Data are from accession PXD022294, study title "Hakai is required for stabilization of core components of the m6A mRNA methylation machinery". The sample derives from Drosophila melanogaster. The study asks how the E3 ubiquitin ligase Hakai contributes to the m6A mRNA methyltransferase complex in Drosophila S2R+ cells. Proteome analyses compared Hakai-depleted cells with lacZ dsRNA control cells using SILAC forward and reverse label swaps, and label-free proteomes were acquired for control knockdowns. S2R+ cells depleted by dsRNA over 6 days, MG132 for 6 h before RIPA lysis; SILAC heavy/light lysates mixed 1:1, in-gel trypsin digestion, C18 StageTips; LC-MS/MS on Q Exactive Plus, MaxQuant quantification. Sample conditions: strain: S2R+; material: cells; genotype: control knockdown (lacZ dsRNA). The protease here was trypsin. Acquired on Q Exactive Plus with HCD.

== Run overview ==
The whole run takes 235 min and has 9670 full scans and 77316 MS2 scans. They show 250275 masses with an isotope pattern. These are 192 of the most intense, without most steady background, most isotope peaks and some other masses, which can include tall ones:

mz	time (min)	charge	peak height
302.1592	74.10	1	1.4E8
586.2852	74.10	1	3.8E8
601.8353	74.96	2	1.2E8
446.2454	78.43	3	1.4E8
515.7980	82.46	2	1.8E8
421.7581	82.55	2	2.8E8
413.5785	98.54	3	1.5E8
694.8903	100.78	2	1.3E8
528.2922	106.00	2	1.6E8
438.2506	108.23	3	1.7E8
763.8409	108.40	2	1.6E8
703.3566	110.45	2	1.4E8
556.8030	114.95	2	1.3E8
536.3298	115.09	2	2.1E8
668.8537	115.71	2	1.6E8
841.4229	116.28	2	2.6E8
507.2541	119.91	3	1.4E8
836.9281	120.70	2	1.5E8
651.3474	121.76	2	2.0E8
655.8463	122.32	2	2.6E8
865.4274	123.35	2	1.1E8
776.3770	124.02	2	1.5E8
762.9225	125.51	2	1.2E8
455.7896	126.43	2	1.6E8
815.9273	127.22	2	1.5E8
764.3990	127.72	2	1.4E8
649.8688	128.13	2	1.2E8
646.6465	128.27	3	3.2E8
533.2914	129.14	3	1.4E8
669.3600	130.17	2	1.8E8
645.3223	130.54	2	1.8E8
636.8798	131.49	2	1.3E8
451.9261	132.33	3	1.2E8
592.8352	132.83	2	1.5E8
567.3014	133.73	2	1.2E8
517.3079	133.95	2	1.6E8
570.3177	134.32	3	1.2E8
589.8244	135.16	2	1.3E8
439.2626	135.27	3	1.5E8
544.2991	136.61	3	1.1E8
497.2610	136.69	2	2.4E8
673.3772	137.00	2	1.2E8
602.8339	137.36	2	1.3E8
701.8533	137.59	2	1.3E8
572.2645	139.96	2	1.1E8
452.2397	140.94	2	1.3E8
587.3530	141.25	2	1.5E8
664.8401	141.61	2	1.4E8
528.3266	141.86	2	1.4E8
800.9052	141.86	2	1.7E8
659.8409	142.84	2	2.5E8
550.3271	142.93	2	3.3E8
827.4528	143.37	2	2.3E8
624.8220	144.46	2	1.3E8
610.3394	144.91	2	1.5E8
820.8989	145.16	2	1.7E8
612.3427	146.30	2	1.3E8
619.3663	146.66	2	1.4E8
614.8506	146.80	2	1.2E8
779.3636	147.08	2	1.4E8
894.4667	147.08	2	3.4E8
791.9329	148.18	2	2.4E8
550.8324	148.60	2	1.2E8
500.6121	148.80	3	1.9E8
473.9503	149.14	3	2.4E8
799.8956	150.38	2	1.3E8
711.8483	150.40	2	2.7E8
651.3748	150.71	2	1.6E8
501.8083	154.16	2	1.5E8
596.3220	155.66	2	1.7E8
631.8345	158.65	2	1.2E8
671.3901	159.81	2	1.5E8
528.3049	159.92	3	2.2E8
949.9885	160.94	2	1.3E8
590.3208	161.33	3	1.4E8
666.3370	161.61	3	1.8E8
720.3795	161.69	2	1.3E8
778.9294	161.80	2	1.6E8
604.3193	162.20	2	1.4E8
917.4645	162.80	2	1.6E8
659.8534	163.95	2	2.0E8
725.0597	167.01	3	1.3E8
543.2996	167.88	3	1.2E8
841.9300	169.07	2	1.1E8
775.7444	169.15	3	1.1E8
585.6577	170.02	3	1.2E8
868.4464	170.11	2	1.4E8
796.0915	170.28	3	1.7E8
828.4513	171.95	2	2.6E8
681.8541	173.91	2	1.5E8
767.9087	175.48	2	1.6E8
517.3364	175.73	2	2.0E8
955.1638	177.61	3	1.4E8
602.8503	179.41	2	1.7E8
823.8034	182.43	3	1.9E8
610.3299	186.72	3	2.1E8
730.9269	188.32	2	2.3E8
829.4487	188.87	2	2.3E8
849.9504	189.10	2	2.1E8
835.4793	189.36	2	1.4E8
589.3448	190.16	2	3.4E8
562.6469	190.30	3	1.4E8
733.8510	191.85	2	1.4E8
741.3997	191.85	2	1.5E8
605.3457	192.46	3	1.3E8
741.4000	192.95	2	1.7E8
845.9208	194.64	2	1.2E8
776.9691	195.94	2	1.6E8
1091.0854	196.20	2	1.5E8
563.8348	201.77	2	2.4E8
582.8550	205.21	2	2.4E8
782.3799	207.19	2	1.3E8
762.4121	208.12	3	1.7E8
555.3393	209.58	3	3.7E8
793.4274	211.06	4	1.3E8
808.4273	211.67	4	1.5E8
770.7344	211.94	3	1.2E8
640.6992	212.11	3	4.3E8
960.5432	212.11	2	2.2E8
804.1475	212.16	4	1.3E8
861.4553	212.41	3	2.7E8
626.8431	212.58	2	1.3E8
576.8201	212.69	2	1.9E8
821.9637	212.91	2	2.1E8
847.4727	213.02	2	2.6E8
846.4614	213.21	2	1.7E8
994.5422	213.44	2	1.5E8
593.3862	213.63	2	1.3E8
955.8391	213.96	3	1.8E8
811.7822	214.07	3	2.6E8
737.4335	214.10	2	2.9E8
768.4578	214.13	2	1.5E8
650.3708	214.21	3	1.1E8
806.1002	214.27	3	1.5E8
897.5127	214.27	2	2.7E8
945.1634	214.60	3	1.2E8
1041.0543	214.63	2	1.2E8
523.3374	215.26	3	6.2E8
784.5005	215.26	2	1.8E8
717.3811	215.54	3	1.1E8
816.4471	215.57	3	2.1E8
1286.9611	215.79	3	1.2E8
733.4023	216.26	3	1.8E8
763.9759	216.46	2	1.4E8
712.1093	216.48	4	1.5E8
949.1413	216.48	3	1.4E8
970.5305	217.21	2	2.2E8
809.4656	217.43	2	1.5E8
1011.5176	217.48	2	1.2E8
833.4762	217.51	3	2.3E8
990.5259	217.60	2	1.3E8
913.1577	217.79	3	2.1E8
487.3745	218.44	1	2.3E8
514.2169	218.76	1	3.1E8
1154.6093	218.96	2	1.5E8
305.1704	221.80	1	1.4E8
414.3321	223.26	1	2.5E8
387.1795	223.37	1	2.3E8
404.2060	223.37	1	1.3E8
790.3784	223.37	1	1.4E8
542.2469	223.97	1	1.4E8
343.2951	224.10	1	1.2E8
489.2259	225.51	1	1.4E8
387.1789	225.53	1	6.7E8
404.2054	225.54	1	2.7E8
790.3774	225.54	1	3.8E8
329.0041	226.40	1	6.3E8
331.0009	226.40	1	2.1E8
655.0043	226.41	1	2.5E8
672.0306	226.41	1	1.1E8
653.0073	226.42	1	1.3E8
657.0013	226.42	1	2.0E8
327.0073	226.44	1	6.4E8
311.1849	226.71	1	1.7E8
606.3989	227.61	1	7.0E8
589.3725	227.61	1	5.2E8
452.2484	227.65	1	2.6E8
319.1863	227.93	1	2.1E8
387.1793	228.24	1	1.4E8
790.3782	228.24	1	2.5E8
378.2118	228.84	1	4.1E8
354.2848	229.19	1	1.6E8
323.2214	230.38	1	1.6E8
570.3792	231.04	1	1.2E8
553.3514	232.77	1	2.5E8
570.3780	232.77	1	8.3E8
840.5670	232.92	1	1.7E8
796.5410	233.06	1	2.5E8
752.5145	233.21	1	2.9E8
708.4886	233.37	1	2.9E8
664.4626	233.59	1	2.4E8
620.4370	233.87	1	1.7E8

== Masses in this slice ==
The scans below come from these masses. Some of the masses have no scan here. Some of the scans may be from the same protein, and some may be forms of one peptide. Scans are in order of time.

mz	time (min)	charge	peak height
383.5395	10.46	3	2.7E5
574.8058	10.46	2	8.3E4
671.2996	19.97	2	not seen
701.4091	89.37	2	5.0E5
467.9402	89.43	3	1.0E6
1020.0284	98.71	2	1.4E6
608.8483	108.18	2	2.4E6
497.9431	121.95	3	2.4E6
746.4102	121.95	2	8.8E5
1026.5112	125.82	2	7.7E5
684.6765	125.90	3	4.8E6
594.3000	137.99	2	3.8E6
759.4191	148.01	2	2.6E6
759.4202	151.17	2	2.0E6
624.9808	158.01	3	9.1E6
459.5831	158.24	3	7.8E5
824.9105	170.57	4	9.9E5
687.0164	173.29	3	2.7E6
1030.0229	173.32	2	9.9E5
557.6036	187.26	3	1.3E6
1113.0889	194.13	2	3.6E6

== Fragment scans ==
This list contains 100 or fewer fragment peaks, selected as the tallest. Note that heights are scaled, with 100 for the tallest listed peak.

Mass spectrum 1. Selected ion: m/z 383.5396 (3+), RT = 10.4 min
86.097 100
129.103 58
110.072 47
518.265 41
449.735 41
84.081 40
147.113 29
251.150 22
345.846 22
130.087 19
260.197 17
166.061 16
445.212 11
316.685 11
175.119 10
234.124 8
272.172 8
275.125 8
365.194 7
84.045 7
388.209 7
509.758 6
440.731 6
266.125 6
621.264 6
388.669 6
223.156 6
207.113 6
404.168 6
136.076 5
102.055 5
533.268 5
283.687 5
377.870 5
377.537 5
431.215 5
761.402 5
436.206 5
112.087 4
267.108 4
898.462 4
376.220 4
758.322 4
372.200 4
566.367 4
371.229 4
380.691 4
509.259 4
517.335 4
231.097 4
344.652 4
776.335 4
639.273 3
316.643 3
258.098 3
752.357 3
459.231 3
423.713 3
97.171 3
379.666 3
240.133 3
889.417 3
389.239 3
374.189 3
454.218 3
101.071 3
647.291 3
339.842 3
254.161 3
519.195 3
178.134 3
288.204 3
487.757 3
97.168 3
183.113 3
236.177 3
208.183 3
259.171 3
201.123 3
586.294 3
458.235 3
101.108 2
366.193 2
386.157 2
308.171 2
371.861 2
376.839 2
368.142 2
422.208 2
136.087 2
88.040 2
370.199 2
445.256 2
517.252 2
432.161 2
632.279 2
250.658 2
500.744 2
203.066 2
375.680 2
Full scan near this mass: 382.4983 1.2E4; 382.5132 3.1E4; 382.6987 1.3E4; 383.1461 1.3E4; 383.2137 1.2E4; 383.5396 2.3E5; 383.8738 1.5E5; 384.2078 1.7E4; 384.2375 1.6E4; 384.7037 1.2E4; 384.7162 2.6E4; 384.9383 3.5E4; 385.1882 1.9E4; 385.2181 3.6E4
Peptide call: IHHEDKEIK, high, 99%
Assignments: imm(E-H2O) (84.045), imm(K-NH3) (84.081), imm(L/I) (86.097), imm(D) (88.040), imm(K) (101.108), imm(E) (102.055), imm(H) (110.072), y1-H2O (129.103), y1-NH3 (130.087), y1 (147.113), a2 (223.156), y4-NH3^2 (250.658), b2 (251.150), y4^2 (259.171), y2 (260.197), HE internal (267.108), HH internal (275.125), y5-NH3^2 (308.171), b5^2 (316.643), y5^2 (316.685), y8^3 (345.846), b3-H2O (370.199), y3-H2O (371.229), y6-H2O^2 (372.200), precursor-H2O^3 (377.537), precursor-H2O^3 M+1 (377.870), b6^2 (380.691), HHE-H2O internal (386.157), b3 (388.209), y3 (389.239), HHE internal (404.168), b7-H2O^2 (436.206), y7-H2O^2 (440.731), b7^2 (445.212), y7^2 (449.735), y8-H2O^2 (509.259), b4 (517.252), y4 (517.335), y8^2 (518.265), HHED internal (519.195), b5 (632.279), y6 (761.402), b7 (889.417), y7 (898.462)

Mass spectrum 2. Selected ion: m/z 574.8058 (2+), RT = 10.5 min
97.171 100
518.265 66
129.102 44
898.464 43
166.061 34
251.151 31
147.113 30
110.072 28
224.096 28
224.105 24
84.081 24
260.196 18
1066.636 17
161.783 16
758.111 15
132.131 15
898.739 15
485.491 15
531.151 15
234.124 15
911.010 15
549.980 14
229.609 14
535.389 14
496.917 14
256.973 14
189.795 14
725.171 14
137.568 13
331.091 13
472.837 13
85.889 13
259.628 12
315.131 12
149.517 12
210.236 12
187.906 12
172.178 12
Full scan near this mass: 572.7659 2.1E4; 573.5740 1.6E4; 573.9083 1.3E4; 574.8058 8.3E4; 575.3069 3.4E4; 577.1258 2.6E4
Same neutral mass as scan 1, in a different charge state and at about the same time. The peaks in common include scan 1's b2, y1, y2, y7 and y8^2.
Peptide call: IHHEDKEIK, fairly high, 95%
Assignments: imm(K-NH3) (84.081), imm(H) (110.072), y1-H2O (129.102), y1 (147.113), b2 (251.151), y2 (260.196), y8^2 (518.265), y7 (898.464)

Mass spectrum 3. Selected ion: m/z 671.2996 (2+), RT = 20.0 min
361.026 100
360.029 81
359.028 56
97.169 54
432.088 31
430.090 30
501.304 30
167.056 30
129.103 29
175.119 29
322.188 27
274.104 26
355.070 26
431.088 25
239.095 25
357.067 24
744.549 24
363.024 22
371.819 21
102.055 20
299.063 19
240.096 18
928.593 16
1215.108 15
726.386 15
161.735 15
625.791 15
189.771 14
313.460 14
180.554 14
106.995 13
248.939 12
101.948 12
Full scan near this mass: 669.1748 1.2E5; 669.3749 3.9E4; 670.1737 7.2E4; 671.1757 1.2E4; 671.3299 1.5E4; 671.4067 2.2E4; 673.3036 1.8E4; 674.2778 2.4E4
Peptide call: unassigned

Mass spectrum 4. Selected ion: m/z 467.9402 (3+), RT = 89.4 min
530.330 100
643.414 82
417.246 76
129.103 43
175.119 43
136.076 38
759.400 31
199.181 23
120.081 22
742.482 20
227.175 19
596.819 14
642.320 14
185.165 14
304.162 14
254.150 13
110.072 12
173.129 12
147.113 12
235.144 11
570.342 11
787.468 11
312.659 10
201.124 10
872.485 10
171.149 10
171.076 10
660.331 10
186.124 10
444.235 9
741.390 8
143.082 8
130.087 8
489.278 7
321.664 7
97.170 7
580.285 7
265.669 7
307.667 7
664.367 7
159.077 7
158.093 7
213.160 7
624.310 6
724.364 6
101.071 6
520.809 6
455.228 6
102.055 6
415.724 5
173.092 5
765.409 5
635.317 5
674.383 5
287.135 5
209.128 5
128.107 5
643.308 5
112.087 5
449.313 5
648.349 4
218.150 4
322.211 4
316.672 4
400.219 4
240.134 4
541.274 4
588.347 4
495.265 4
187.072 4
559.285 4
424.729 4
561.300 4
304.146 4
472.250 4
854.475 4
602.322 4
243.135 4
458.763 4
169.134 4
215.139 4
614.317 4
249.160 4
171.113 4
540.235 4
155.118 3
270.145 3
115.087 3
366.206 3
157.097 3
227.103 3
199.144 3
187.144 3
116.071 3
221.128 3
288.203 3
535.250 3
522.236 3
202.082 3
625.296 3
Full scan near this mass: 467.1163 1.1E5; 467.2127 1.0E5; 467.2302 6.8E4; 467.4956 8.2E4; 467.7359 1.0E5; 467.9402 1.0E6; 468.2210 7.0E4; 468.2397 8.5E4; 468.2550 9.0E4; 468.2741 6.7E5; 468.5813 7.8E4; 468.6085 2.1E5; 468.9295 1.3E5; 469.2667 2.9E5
Peptide call: GKTANSTVILIER, high, 98%
Assignments: imm(E) (102.055), imm(R-NH3) (112.087), y1-NH3 (158.093), TA internal (173.092), TV-CO internal (173.129), y1 (175.119), VI-CO internal (185.165), b2 (186.124), IL-CO internal (199.181), TV internal (201.124), NS internal (202.082), y3^2 (209.128), VI internal (213.160), IE-CO internal (215.139), IL internal (227.175), IE internal (243.135), y4^2 (265.669), b3-NH3 (270.145), y2-NH3 (287.135), y2 (304.162), b7-H2O^2 (321.664), y5^2 (322.211), y3-NH3 (400.219), y3 (417.246), b5-NH3 (455.228), b5 (472.250), y4 (530.330), b6-H2O (541.274), b6 (559.285), b7-H2O (642.320), b7-NH3 (643.308), y5 (643.414), b7 (660.331), b8-H2O (741.390), y6 (742.482), b8 (759.400), b9-H2O (854.475), b9 (872.485)

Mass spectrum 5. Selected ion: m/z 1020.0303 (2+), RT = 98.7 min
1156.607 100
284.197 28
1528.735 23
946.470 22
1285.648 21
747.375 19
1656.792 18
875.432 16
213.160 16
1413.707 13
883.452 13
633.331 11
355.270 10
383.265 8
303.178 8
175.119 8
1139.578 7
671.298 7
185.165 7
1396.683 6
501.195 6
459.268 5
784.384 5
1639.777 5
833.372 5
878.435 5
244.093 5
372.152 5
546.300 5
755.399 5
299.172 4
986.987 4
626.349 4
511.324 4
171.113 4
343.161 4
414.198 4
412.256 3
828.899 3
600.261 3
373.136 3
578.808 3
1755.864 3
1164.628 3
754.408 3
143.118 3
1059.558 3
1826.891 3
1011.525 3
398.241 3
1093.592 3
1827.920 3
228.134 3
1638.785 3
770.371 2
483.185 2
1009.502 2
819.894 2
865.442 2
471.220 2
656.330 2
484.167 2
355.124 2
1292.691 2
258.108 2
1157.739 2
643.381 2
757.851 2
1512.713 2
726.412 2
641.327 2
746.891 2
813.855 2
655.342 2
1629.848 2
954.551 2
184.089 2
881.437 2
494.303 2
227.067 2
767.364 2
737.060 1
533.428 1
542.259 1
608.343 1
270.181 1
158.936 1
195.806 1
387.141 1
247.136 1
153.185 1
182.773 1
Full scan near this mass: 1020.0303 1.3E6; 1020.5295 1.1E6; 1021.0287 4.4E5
Peptide call: IVAVQDQEPLAQNSSGVQR, high, 99%
Assignments: VA-CO internal (143.118), VA internal (171.113), y1 (175.119), a2 (185.165), b2 (213.160), VQ internal (228.134), QD internal (244.093), QE internal (258.108), VAV internal (270.181), b3 (284.197), AVQ internal (299.172), y2 (303.178), VQD internal (343.161), DQE-H2O internal (355.124), a4 (355.270), QDQ internal (372.152), DQE internal (373.136), b4 (383.265), VAVQ internal (398.241), AVQD internal (414.198), y4 (459.268), VQDQ internal (471.220), QDQE internal (501.195), b5 (511.324), y5 (546.300), y11^2 (578.808), b6-H2O (608.343), b6 (626.349), y6 (633.331), a7 (726.412), y7 (747.375), b7 (754.408), y15-H2O^2 (819.894), y15^2 (828.899), b8-H2O (865.442), y8 (875.432), y16^2 (878.435), b8 (883.452), y9 (946.470), precursor-NH3^2 (1011.525), y10 (1059.558), b10 (1093.592), y11-NH3 (1139.578), y11 (1156.607), b11 (1164.628), y12 (1285.648), b12 (1292.691), y13-NH3 (1396.683), y13 (1413.707), y14 (1528.735), y15-H2O (1638.785), y15-NH3 (1639.777), y15 (1656.792), y16 (1755.864), y17 (1826.891)

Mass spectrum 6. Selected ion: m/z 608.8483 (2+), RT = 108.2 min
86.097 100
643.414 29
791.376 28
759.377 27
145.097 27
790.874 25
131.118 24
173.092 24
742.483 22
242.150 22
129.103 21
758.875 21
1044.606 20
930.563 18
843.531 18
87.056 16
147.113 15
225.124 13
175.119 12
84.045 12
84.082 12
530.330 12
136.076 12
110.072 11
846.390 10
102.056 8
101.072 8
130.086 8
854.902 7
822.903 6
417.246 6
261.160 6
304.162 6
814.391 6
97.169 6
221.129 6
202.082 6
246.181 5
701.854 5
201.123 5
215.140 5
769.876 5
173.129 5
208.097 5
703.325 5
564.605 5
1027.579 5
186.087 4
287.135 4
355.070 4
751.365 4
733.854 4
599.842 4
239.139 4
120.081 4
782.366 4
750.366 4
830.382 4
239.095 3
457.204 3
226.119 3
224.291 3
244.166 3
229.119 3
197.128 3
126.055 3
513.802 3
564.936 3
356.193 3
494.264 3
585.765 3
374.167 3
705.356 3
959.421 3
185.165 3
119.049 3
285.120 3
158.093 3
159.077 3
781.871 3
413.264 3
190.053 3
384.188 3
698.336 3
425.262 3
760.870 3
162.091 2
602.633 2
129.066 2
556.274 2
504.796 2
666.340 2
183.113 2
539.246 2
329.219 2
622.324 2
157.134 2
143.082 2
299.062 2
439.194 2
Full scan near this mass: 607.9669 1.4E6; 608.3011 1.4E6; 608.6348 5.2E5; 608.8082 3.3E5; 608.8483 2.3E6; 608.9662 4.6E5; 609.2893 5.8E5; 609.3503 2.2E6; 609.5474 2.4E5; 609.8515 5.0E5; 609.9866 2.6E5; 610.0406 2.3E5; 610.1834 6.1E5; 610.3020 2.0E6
Against scan 4, this peptide measures about 185.12 Da lighter. Recurring here: that scan's y1, y2, y3, y4, y5 and y6. Moved by the same mass: that scan's b5 to 287.135 (b3 here), b6 to 374.167 (b4 here).
Peptide call: TANSTVILIER, high, 99%
Assignments: imm(E-H2O) (84.045), imm(L/I) (86.097), imm(N) (87.056), imm(E) (102.056), a2 (145.097), y1-NH3 (158.093), b2 (173.092), y1 (175.119), b3 (287.135), y2 (304.162), b4 (374.167), y7-H2O^2 (413.264), y3 (417.246), b5-H2O (457.204), y9-H2O^2 (513.802), y4 (530.330), b6-H2O (556.274), precursor-H2O^2 (599.842), y5 (643.414), y6 (742.483), y7 (843.531), y8 (930.563), y9-NH3 (1027.579), y9 (1044.606)
Probably co-isolated: LQNALRDMEEQTM(ox)VK, charge 3, m/z 607.97; its peaks: y1 (147.113), b2 (242.150), y2 (246.181), b3 (356.193), y4 (494.264), y5 (622.324), y6 (751.365)

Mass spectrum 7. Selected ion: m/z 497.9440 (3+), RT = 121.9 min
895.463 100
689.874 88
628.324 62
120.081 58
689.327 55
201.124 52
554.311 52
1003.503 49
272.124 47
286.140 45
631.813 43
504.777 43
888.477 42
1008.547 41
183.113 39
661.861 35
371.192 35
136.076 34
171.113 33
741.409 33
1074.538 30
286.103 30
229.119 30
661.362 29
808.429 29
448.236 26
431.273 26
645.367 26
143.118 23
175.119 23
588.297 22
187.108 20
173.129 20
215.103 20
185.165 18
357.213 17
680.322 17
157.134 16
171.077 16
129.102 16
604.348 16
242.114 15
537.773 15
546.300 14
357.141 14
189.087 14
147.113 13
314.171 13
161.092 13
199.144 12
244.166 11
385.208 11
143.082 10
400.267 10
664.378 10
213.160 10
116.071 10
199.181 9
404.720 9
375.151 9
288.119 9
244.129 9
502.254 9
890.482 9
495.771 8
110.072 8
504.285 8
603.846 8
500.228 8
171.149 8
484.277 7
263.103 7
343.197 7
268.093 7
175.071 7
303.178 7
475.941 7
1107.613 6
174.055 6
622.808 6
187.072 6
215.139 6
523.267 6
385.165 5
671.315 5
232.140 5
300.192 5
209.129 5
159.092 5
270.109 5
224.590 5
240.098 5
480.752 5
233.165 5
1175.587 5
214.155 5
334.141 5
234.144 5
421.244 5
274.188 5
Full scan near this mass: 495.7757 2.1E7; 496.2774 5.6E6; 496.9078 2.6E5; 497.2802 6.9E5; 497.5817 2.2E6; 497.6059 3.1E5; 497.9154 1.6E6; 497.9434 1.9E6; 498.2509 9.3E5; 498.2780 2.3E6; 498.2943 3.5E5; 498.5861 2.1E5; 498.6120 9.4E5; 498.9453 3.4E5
Peptide call: LGDVVISYVDKQR, high, 99%
Assignments: imm(Y) (136.076), a2 (143.118), b2 (171.113), y1 (175.119), GDV internal (272.124), b3 (286.140), VIS internal (300.192), y2 (303.178), DVV internal (314.171), VDK internal (343.197), a4 (357.213), GDVV internal (371.192), b4 (385.208), y6^2 (404.720), y3 (431.273), y7^2 (448.236), b5 (484.277), y8-H2O^2 (495.771), y8^2 (504.777), y4 (546.300), y9^2 (554.311), y10^2 (603.846), y5 (645.367), y11^2 (661.362), y11^2 M+1 (661.861), y12^2 (689.874), y6 (808.429), y7 (895.463), y8 (1008.547), y9 (1107.613)
Probably co-isolated: LDSTADFIC(nem)RPK, charge 3, m/z 497.58; its peaks: y1 (147.113), b2 (229.119), y2 (244.166), y3 (400.267), y4 (628.324), y5 (741.409), y6 (888.477), y7 (1003.503), y8 (1074.538), y9 (1175.587)

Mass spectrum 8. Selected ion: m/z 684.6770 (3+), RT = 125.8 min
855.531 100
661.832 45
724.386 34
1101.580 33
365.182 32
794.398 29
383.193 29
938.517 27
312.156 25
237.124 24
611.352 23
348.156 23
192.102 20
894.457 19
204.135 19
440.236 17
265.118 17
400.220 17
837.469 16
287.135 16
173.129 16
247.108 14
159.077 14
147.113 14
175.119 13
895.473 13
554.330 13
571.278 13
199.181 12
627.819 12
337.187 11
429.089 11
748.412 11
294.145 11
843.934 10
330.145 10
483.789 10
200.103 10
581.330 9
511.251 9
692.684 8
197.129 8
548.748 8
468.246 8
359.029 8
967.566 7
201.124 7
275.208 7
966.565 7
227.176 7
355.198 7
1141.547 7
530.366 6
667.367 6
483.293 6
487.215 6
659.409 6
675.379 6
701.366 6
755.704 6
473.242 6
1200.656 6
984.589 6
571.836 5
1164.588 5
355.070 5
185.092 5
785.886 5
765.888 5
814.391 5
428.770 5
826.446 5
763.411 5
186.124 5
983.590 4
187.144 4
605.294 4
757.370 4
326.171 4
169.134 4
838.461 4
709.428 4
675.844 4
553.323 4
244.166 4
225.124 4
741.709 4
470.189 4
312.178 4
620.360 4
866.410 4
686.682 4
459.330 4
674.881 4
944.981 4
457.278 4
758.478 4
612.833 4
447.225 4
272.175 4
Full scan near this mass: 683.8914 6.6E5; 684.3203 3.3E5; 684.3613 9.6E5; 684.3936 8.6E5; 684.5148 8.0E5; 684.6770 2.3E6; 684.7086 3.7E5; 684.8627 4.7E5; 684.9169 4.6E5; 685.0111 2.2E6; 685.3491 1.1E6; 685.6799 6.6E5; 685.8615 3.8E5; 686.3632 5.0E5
Peptide call: YTTVGESNVYTLGNIGAHR, high, 99%
Assignments: y1 (175.119), a2 (237.124), b2-H2O (247.108), b2 (265.118), y2 (312.178), b3-H2O (348.156), y4 (440.236), b4-H2O (447.225), y5 (553.323), y6 (667.367), y13^2 (701.366), y7 (724.386), y14-NH3^2 (757.370), y14^2 (765.888), y15-NH3^2 (785.886), y15^2 (794.398), y8 (837.469), y16^2 (843.934), y17^2 (894.457), y9 (938.517), y18^2 (944.981), y10 (1101.580), y11 (1200.656)

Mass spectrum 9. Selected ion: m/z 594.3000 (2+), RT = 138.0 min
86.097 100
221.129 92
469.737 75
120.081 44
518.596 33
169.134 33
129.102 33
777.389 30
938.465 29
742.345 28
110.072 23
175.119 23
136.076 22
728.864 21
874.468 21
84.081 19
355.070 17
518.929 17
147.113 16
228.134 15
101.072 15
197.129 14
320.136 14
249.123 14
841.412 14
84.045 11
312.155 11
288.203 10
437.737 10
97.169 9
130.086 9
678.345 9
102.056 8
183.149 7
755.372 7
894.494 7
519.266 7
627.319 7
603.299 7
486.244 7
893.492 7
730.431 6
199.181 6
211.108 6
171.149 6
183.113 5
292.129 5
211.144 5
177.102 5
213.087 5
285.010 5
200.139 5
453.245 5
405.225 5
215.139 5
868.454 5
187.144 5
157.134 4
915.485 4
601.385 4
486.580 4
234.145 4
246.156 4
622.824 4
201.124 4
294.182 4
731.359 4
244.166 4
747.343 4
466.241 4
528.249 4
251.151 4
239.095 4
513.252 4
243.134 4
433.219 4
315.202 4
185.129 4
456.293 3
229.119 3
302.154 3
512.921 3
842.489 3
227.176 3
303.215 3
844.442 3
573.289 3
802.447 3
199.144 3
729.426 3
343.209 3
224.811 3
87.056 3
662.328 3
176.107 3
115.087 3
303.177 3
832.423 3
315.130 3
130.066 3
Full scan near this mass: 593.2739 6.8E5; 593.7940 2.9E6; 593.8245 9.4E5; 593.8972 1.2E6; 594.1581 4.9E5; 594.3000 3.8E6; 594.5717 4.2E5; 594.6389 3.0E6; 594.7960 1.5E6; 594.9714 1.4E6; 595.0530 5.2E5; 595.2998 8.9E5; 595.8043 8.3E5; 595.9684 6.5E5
Peptide call: TFPVDVM(ox)FSK at M+1, medium, 80%; or (pyro)-QAHIAQDFFK, very low, 15%
The evidence is split between these peptides.
Assignments (best match): imm(K-NH3) (84.081), imm(F) (120.081), y1-H2O (129.102), y1-NH3 (130.086), y1 (147.113), a2 (221.129), y2 (234.145), b2 (249.123), PVD internal (312.155), y8-CH4SO^2 (437.737), y8^2 (469.737), y4 (528.249), y5 (627.319), y6-CH4SO (678.345), y6 (742.345), y7 (841.412), y8-CH4SO (874.468), y8 (938.465)
Probably co-isolated: LNPPDVTEALQHYQR, charge 3, m/z 594.30; its peaks: y1 (175.119), b2 (228.134), y2 (303.177), y3 (466.241), y4 (603.299), y5 (731.359), y6 (844.442), y7 (915.485)

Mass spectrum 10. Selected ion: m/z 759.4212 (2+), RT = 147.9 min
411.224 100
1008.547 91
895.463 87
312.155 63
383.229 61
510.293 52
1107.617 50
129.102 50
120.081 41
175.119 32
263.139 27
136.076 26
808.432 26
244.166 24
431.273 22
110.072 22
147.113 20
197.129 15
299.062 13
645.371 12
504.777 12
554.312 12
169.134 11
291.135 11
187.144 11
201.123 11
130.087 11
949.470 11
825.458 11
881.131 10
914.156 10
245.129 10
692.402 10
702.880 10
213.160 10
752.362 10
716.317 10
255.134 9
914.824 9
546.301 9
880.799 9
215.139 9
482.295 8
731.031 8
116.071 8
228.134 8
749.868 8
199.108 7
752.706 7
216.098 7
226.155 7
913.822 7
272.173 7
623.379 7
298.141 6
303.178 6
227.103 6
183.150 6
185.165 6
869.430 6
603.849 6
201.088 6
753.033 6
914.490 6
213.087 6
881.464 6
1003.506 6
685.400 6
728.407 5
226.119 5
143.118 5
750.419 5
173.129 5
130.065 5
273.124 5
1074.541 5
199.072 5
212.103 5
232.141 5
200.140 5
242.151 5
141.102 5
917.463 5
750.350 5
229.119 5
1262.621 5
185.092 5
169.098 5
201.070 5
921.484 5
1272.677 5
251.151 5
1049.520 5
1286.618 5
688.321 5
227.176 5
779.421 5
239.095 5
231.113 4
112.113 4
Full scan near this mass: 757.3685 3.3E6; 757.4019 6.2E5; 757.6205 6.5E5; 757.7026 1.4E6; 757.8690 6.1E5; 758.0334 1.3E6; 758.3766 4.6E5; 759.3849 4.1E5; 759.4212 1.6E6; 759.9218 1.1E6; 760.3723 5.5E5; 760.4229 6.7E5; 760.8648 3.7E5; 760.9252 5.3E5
Relative to scan 7, the neutral mass is about 26.02 Da heavier. Shared peaks include that scan's y5, y6, y7, y8, y8^2, y9, y9^2 and y10^2. Shifted by that mass: scan 7's b2 to 197.129, b3 to 312.155, b4 to 411.224, b5 to 510.293.
Peptide call: (+26)-LGDVVISYVDKQR, medium, 75%
Assignments: a1 (112.113), imm(Y) (136.076), a2 (169.134), IS-CO internal (173.129), y1 (175.119), VI-CO internal (185.165), b2 (197.129), IS internal (201.123), VI internal (213.160), YV internal (263.139), y2 (303.178), b3 (312.155), a4 (383.229), b4 (411.224), y3 (431.273), a5 (482.295), y8^2 (504.777), b5 (510.293), y4 (546.301), y9^2 (554.312), y10^2 (603.849), b6 (623.379), y5 (645.371), b7-H2O (692.402), precursor-H2O^2 (750.419), y6 (808.432), y7 (895.463), y8 (1008.547), y9 (1107.617)

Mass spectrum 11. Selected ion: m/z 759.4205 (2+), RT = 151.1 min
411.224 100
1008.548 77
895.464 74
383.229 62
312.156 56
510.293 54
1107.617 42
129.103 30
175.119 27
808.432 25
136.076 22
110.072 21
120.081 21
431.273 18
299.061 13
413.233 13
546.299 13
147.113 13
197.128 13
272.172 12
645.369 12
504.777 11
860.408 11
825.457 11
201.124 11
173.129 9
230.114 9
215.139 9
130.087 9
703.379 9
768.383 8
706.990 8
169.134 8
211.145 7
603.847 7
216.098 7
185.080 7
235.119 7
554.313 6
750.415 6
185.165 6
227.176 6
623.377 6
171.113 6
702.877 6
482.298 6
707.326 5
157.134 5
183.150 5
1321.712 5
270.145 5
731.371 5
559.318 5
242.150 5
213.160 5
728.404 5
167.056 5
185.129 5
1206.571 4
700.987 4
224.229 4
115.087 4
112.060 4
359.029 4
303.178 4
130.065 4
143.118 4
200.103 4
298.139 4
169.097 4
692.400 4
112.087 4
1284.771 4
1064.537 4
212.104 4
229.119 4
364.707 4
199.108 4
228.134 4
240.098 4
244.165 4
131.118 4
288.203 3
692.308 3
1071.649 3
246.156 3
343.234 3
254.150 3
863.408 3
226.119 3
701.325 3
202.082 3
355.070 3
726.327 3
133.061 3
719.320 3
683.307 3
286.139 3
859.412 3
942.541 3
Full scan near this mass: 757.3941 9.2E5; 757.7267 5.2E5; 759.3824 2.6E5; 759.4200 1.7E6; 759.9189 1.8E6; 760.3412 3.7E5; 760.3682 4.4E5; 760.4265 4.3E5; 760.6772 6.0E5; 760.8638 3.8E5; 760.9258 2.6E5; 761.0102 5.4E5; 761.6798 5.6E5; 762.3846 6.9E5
Relative to scan 7, the neutral mass is about 26.02 Da heavier. The peaks in common include scan 7's y5, y6, y7, y8, y8^2, y9, y9^2 and y10^2. Moved by the same mass: scan 7's b2 to 197.128, b3 to 312.156, b4 to 411.224, b5 to 510.293.
Peptide call: (+26)-LGDVVISYVDKQR, medium, 80%
Assignments: imm(R-NH3) (112.087), imm(Y) (136.076), a2 (169.134), IS-CO internal (173.129), y1 (175.119), VI-CO internal (185.165), b2 (197.128), IS internal (201.124), VI internal (213.160), y2 (303.178), b3 (312.156), a4 (383.229), b4 (411.224), y3 (431.273), a5 (482.298), y8^2 (504.777), b5 (510.293), y4 (546.299), y9^2 (554.313), y10^2 (603.847), b6 (623.377), y5 (645.369), b7-H2O (692.400), precursor-H2O^2 (750.415), y6 (808.432), y7 (895.464), y8 (1008.548), y9 (1107.617), y11 (1321.712)

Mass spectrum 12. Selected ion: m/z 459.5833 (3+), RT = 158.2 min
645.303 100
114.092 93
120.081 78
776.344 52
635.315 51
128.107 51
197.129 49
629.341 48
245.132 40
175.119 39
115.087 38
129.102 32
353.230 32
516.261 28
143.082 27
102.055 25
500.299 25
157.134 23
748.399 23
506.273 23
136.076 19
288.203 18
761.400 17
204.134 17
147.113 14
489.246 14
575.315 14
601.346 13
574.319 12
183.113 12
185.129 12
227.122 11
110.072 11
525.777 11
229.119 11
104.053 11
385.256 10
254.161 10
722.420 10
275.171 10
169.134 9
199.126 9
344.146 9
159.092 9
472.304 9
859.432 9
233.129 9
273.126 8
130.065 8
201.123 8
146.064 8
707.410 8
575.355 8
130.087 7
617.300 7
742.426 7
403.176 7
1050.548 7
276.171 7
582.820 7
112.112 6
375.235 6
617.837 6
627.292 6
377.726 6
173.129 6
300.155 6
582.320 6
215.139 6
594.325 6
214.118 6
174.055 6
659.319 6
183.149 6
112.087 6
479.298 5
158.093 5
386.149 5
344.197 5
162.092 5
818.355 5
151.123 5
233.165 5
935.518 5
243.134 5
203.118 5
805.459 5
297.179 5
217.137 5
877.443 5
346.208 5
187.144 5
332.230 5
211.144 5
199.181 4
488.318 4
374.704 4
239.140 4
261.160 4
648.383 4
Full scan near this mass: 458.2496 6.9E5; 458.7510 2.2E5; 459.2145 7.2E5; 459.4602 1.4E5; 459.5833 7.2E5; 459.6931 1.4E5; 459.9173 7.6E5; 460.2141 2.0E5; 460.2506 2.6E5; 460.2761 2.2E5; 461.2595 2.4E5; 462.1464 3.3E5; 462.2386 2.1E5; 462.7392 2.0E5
Peptide call: AAALDDLLDFKKG, fairly high, 90%
Assignments: a2 (115.087), imm(F) (120.081), b2 (143.082), y2 (204.134), b3 (214.118), y3 (332.230), y4 (479.298), y9^2 (525.777), y10^2 (582.320), y10^2 M+1 (582.820), y5 (594.325), y11^2 (617.837), y6 (707.410), y8 (935.518), y9 (1050.548)

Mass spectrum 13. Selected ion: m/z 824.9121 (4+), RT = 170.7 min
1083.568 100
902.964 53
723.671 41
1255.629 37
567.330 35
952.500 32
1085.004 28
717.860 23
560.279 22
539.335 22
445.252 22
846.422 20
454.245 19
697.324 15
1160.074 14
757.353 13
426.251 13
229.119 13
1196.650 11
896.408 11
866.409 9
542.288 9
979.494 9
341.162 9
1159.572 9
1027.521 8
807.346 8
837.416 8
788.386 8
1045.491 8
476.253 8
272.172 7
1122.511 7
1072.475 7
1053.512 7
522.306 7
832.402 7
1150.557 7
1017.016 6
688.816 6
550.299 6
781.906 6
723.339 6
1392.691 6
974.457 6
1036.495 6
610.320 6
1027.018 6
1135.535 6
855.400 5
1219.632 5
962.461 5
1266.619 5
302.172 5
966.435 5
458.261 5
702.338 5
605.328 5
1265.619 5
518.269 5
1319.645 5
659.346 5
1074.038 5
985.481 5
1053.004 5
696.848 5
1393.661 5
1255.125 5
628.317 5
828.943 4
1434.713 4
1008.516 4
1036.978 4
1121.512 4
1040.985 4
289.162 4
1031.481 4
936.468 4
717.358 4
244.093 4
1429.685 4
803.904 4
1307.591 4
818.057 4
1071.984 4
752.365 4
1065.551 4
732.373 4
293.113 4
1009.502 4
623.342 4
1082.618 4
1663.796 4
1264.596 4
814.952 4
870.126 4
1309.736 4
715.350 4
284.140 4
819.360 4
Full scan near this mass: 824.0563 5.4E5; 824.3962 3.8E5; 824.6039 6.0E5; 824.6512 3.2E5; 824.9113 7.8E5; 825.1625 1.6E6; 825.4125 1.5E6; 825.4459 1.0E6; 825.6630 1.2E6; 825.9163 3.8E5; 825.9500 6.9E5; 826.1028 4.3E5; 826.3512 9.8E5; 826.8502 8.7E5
Peptide call: TDKLFM(ox)NIGNNEVIEVAHPIAADEVDGVNR, high, 99%
Assignments: y2 (289.162), y4 (445.252), b4 (458.261), y5 (560.279), b5 (605.328), y12^2 (628.317), y6 (659.346), b12-NH3^2 (688.816), y13^2 (696.848), b12^2 (697.324), y14^2 (732.373), b6 (752.365), y15^2 (781.906), y7 (788.386), y16-H2O^2 (837.416), y16^2 (846.422), b7 (866.409), y17^2 (902.964), y18^2 (952.500), b8-NH3 (962.461), y9 (974.457), b8 (979.494), y19^2 (1017.016), y28^3 (1027.521), y10 (1045.491), y20^2 (1074.038), b10 (1150.557), y22^2 (1159.572), y22^2 M+1 (1160.074), b23^2 (1255.125), y12 (1255.629), b11 (1264.596), b24^2 (1319.645), y13 (1392.691)

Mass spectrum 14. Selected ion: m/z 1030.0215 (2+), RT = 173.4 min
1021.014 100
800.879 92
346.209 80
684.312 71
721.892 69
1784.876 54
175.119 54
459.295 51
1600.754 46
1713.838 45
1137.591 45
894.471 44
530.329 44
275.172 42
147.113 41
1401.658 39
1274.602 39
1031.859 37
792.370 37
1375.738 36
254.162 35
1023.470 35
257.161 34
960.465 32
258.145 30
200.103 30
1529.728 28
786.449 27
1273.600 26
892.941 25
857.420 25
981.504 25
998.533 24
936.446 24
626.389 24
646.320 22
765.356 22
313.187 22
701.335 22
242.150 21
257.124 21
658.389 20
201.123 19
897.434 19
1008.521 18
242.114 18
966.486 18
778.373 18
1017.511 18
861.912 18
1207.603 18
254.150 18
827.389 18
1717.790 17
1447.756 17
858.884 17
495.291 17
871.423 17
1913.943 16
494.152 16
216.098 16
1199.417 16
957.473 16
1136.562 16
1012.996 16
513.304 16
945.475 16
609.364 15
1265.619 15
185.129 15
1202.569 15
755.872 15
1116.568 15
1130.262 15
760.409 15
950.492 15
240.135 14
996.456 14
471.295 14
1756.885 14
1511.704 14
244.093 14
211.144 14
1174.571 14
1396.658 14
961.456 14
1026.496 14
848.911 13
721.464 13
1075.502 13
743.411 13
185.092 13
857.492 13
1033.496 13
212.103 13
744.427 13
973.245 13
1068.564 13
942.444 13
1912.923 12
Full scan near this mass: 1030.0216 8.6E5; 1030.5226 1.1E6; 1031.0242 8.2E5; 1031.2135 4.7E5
Peptide call: RPWEDYLNQAQQALAQK, high, 98%
Assignments: y1 (147.113), AL internal (185.129), QA internal (200.103), b2 (254.162), QQ internal (257.124), y2-H2O (257.161), y2-NH3 (258.145), y2 (275.172), QAL internal (313.187), y3 (346.209), y4 (459.295), y5-NH3 (513.304), y5 (530.329), y6 (658.389), b5 (684.312), b11^2 (701.335), b12^2 (765.356), y7 (786.449), b13-NH3^2 (792.370), b13^2 (800.879), b14-NH3^2 (848.911), b14^2 (857.420), y8 (857.492), b15^2 (892.941), b7-H2O (942.444), b7 (960.465), precursor-H2O^2 (1021.014), a9 (1174.571), b9 (1202.569), b10 (1273.600), b10 M+1 (1274.602), y12 (1375.738), b11 (1401.658), b12-H2O (1511.704), b12 (1529.728), b13 (1600.754), b14 (1713.838), a15 (1756.885), b15 (1784.876), b16 (1912.923)

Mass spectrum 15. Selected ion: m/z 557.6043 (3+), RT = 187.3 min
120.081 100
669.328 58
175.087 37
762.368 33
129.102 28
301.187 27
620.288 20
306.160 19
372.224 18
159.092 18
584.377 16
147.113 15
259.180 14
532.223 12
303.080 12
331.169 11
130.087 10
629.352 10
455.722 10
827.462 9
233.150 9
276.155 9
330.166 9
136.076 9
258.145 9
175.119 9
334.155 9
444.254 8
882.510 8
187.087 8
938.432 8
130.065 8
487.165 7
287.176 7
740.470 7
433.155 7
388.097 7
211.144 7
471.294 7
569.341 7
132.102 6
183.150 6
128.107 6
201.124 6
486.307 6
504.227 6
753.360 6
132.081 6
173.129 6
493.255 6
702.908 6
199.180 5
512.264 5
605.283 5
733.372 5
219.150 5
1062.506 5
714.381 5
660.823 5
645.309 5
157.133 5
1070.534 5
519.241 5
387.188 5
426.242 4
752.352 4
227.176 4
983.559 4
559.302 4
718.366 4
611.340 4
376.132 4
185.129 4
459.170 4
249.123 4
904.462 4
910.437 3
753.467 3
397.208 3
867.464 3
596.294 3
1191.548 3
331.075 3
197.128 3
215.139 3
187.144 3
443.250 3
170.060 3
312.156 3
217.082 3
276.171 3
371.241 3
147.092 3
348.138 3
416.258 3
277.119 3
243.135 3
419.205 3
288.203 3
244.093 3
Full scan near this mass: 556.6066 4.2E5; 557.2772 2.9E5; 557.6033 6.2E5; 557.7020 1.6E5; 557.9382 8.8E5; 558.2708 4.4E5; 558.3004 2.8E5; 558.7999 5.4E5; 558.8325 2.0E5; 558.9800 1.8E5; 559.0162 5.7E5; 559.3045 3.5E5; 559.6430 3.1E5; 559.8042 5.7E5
Peptide call: FWFRDWLTNEEK, high, 99%
Assignments: imm(F) (120.081), y1-H2O (129.102), y1-NH3 (130.087), y1 (147.113), imm(W) (159.092), y2-H2O (258.145), y2 (276.155), a2 (306.160), b2 (334.155), y3-H2O (387.188), FRD internal (419.205), y4 (519.241), WFRD internal (605.283), y5 (620.288), y10^2 (669.328), y6 (733.372), b5 (752.352), y11-H2O^2 (753.360), y11^2 (762.368), a6 (910.437), b6 (938.432)
Probably co-isolated: C(nem)FGVLVAPGK, charge 2, m/z 558.30; its peaks: y3 (301.187), y4 (372.224), b2 (376.132), b3 (433.155), y5 (471.294), b4 (532.223), y6 (584.377), b5 (645.309), y8 (740.470)

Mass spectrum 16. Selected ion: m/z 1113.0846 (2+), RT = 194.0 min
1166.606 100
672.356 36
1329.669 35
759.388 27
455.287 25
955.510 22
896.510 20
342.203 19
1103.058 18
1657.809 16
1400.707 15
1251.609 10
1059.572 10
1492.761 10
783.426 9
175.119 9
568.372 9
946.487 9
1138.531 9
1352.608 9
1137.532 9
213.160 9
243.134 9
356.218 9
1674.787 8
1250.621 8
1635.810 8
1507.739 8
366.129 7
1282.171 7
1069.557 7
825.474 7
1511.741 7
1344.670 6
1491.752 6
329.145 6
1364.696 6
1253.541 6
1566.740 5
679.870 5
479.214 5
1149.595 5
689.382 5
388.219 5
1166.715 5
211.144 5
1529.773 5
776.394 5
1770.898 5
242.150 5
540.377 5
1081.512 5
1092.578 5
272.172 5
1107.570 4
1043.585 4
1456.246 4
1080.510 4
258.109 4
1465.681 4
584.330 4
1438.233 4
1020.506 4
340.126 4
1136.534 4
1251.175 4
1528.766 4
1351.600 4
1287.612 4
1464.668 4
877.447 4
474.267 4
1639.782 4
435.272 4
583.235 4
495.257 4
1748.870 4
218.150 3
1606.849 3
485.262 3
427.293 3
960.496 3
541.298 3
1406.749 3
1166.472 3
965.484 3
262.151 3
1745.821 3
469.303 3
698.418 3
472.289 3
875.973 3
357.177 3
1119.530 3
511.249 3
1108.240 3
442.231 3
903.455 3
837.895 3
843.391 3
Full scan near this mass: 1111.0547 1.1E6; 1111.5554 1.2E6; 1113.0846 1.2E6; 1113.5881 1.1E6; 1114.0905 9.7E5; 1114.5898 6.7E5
Peptide call: VLELIEQAYPNPVSPEDLAK, high, 99%
Assignments: b2 (213.160), y2 (218.150), LE internal (243.134), EQ internal (258.109), EQA internal (329.145), b3 (342.203), LEL internal (356.218), a4 (427.293), IEQA internal (442.231), b4 (455.287), LELI internal (469.303), ELIE internal (485.262), PNPVS internal (495.257), a5 (540.377), b5 (568.372), y6 (672.356), y7 (759.388), b7 (825.474), b8 (896.510), y9 (955.510), b9 (1059.572), y10 (1069.557), y11 (1166.606), y12 (1329.669), y13 (1400.707), y14-NH3 (1511.741), y14 (1528.766), y14 M+1 (1529.773), y15 (1657.809), y16 (1770.898)

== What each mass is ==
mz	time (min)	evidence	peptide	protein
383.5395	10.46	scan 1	IHHEDKEIK	GH15213p (Q8MRM6)
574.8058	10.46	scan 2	IHHEDKEIK	GH15213p (Q8MRM6)
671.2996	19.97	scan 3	unknown	-
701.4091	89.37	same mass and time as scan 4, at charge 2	GKTANSTVILIER	GH15213p (Q8MRM6)
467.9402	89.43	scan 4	GKTANSTVILIER	GH15213p (Q8MRM6)
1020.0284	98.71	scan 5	IVAVQDQEPLAQNSSGVQR	GH15213p (Q8MRM6)
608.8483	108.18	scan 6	TANSTVILIER	GH15213p (Q8MRM6)
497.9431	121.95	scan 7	LGDVVISYVDKQR	GH15213p (Q8MRM6)
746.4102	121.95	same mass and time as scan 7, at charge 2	LGDVVISYVDKQR	GH15213p (Q8MRM6)
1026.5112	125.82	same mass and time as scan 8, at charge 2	YTTVGESNVYTLGNIGAHR	GH15213p (Q8MRM6)
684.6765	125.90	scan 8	YTTVGESNVYTLGNIGAHR	GH15213p (Q8MRM6)
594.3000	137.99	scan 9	TFPVDVM(ox)FSK at M+1 (uncertain)	-
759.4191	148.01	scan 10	(+26)-LGDVVISYVDKQR (uncertain)	GH15213p (Q8MRM6), if the peptide is right
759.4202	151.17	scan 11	(+26)-LGDVVISYVDKQR (uncertain)	GH15213p (Q8MRM6), if the peptide is right
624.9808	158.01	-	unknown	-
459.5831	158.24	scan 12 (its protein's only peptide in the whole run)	AAALDDLLDFKKG	Dph1 (rests on one peptide)
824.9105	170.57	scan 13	TDKLFM(ox)NIGNNEVIEVAHPIAADEVDGVNR	GH15213p (Q8MRM6)
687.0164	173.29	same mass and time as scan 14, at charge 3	RPWEDYLNQAQQALAQK	GH15213p (Q8MRM6)
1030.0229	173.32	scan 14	RPWEDYLNQAQQALAQK	GH15213p (Q8MRM6)
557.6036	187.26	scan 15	FWFRDWLTNEEK	GH15213p (Q8MRM6)
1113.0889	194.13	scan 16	VLELIEQAYPNPVSPEDLAK	GH15213p (Q8MRM6)

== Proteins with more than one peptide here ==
- Scans 1, 2, 4, 5, 6, 7, 8, 13, 14, 15 and 16: 10 peptides of GH15213p (Dmel\CG12065, Q8MRM6). These scans cover residues 55-73, 89-101, 165-176, 254-273, 306-314, 356-374, 431-443, 489-505 and 517-546 of its 641 residues. Scans 10 and 11 may belong here too.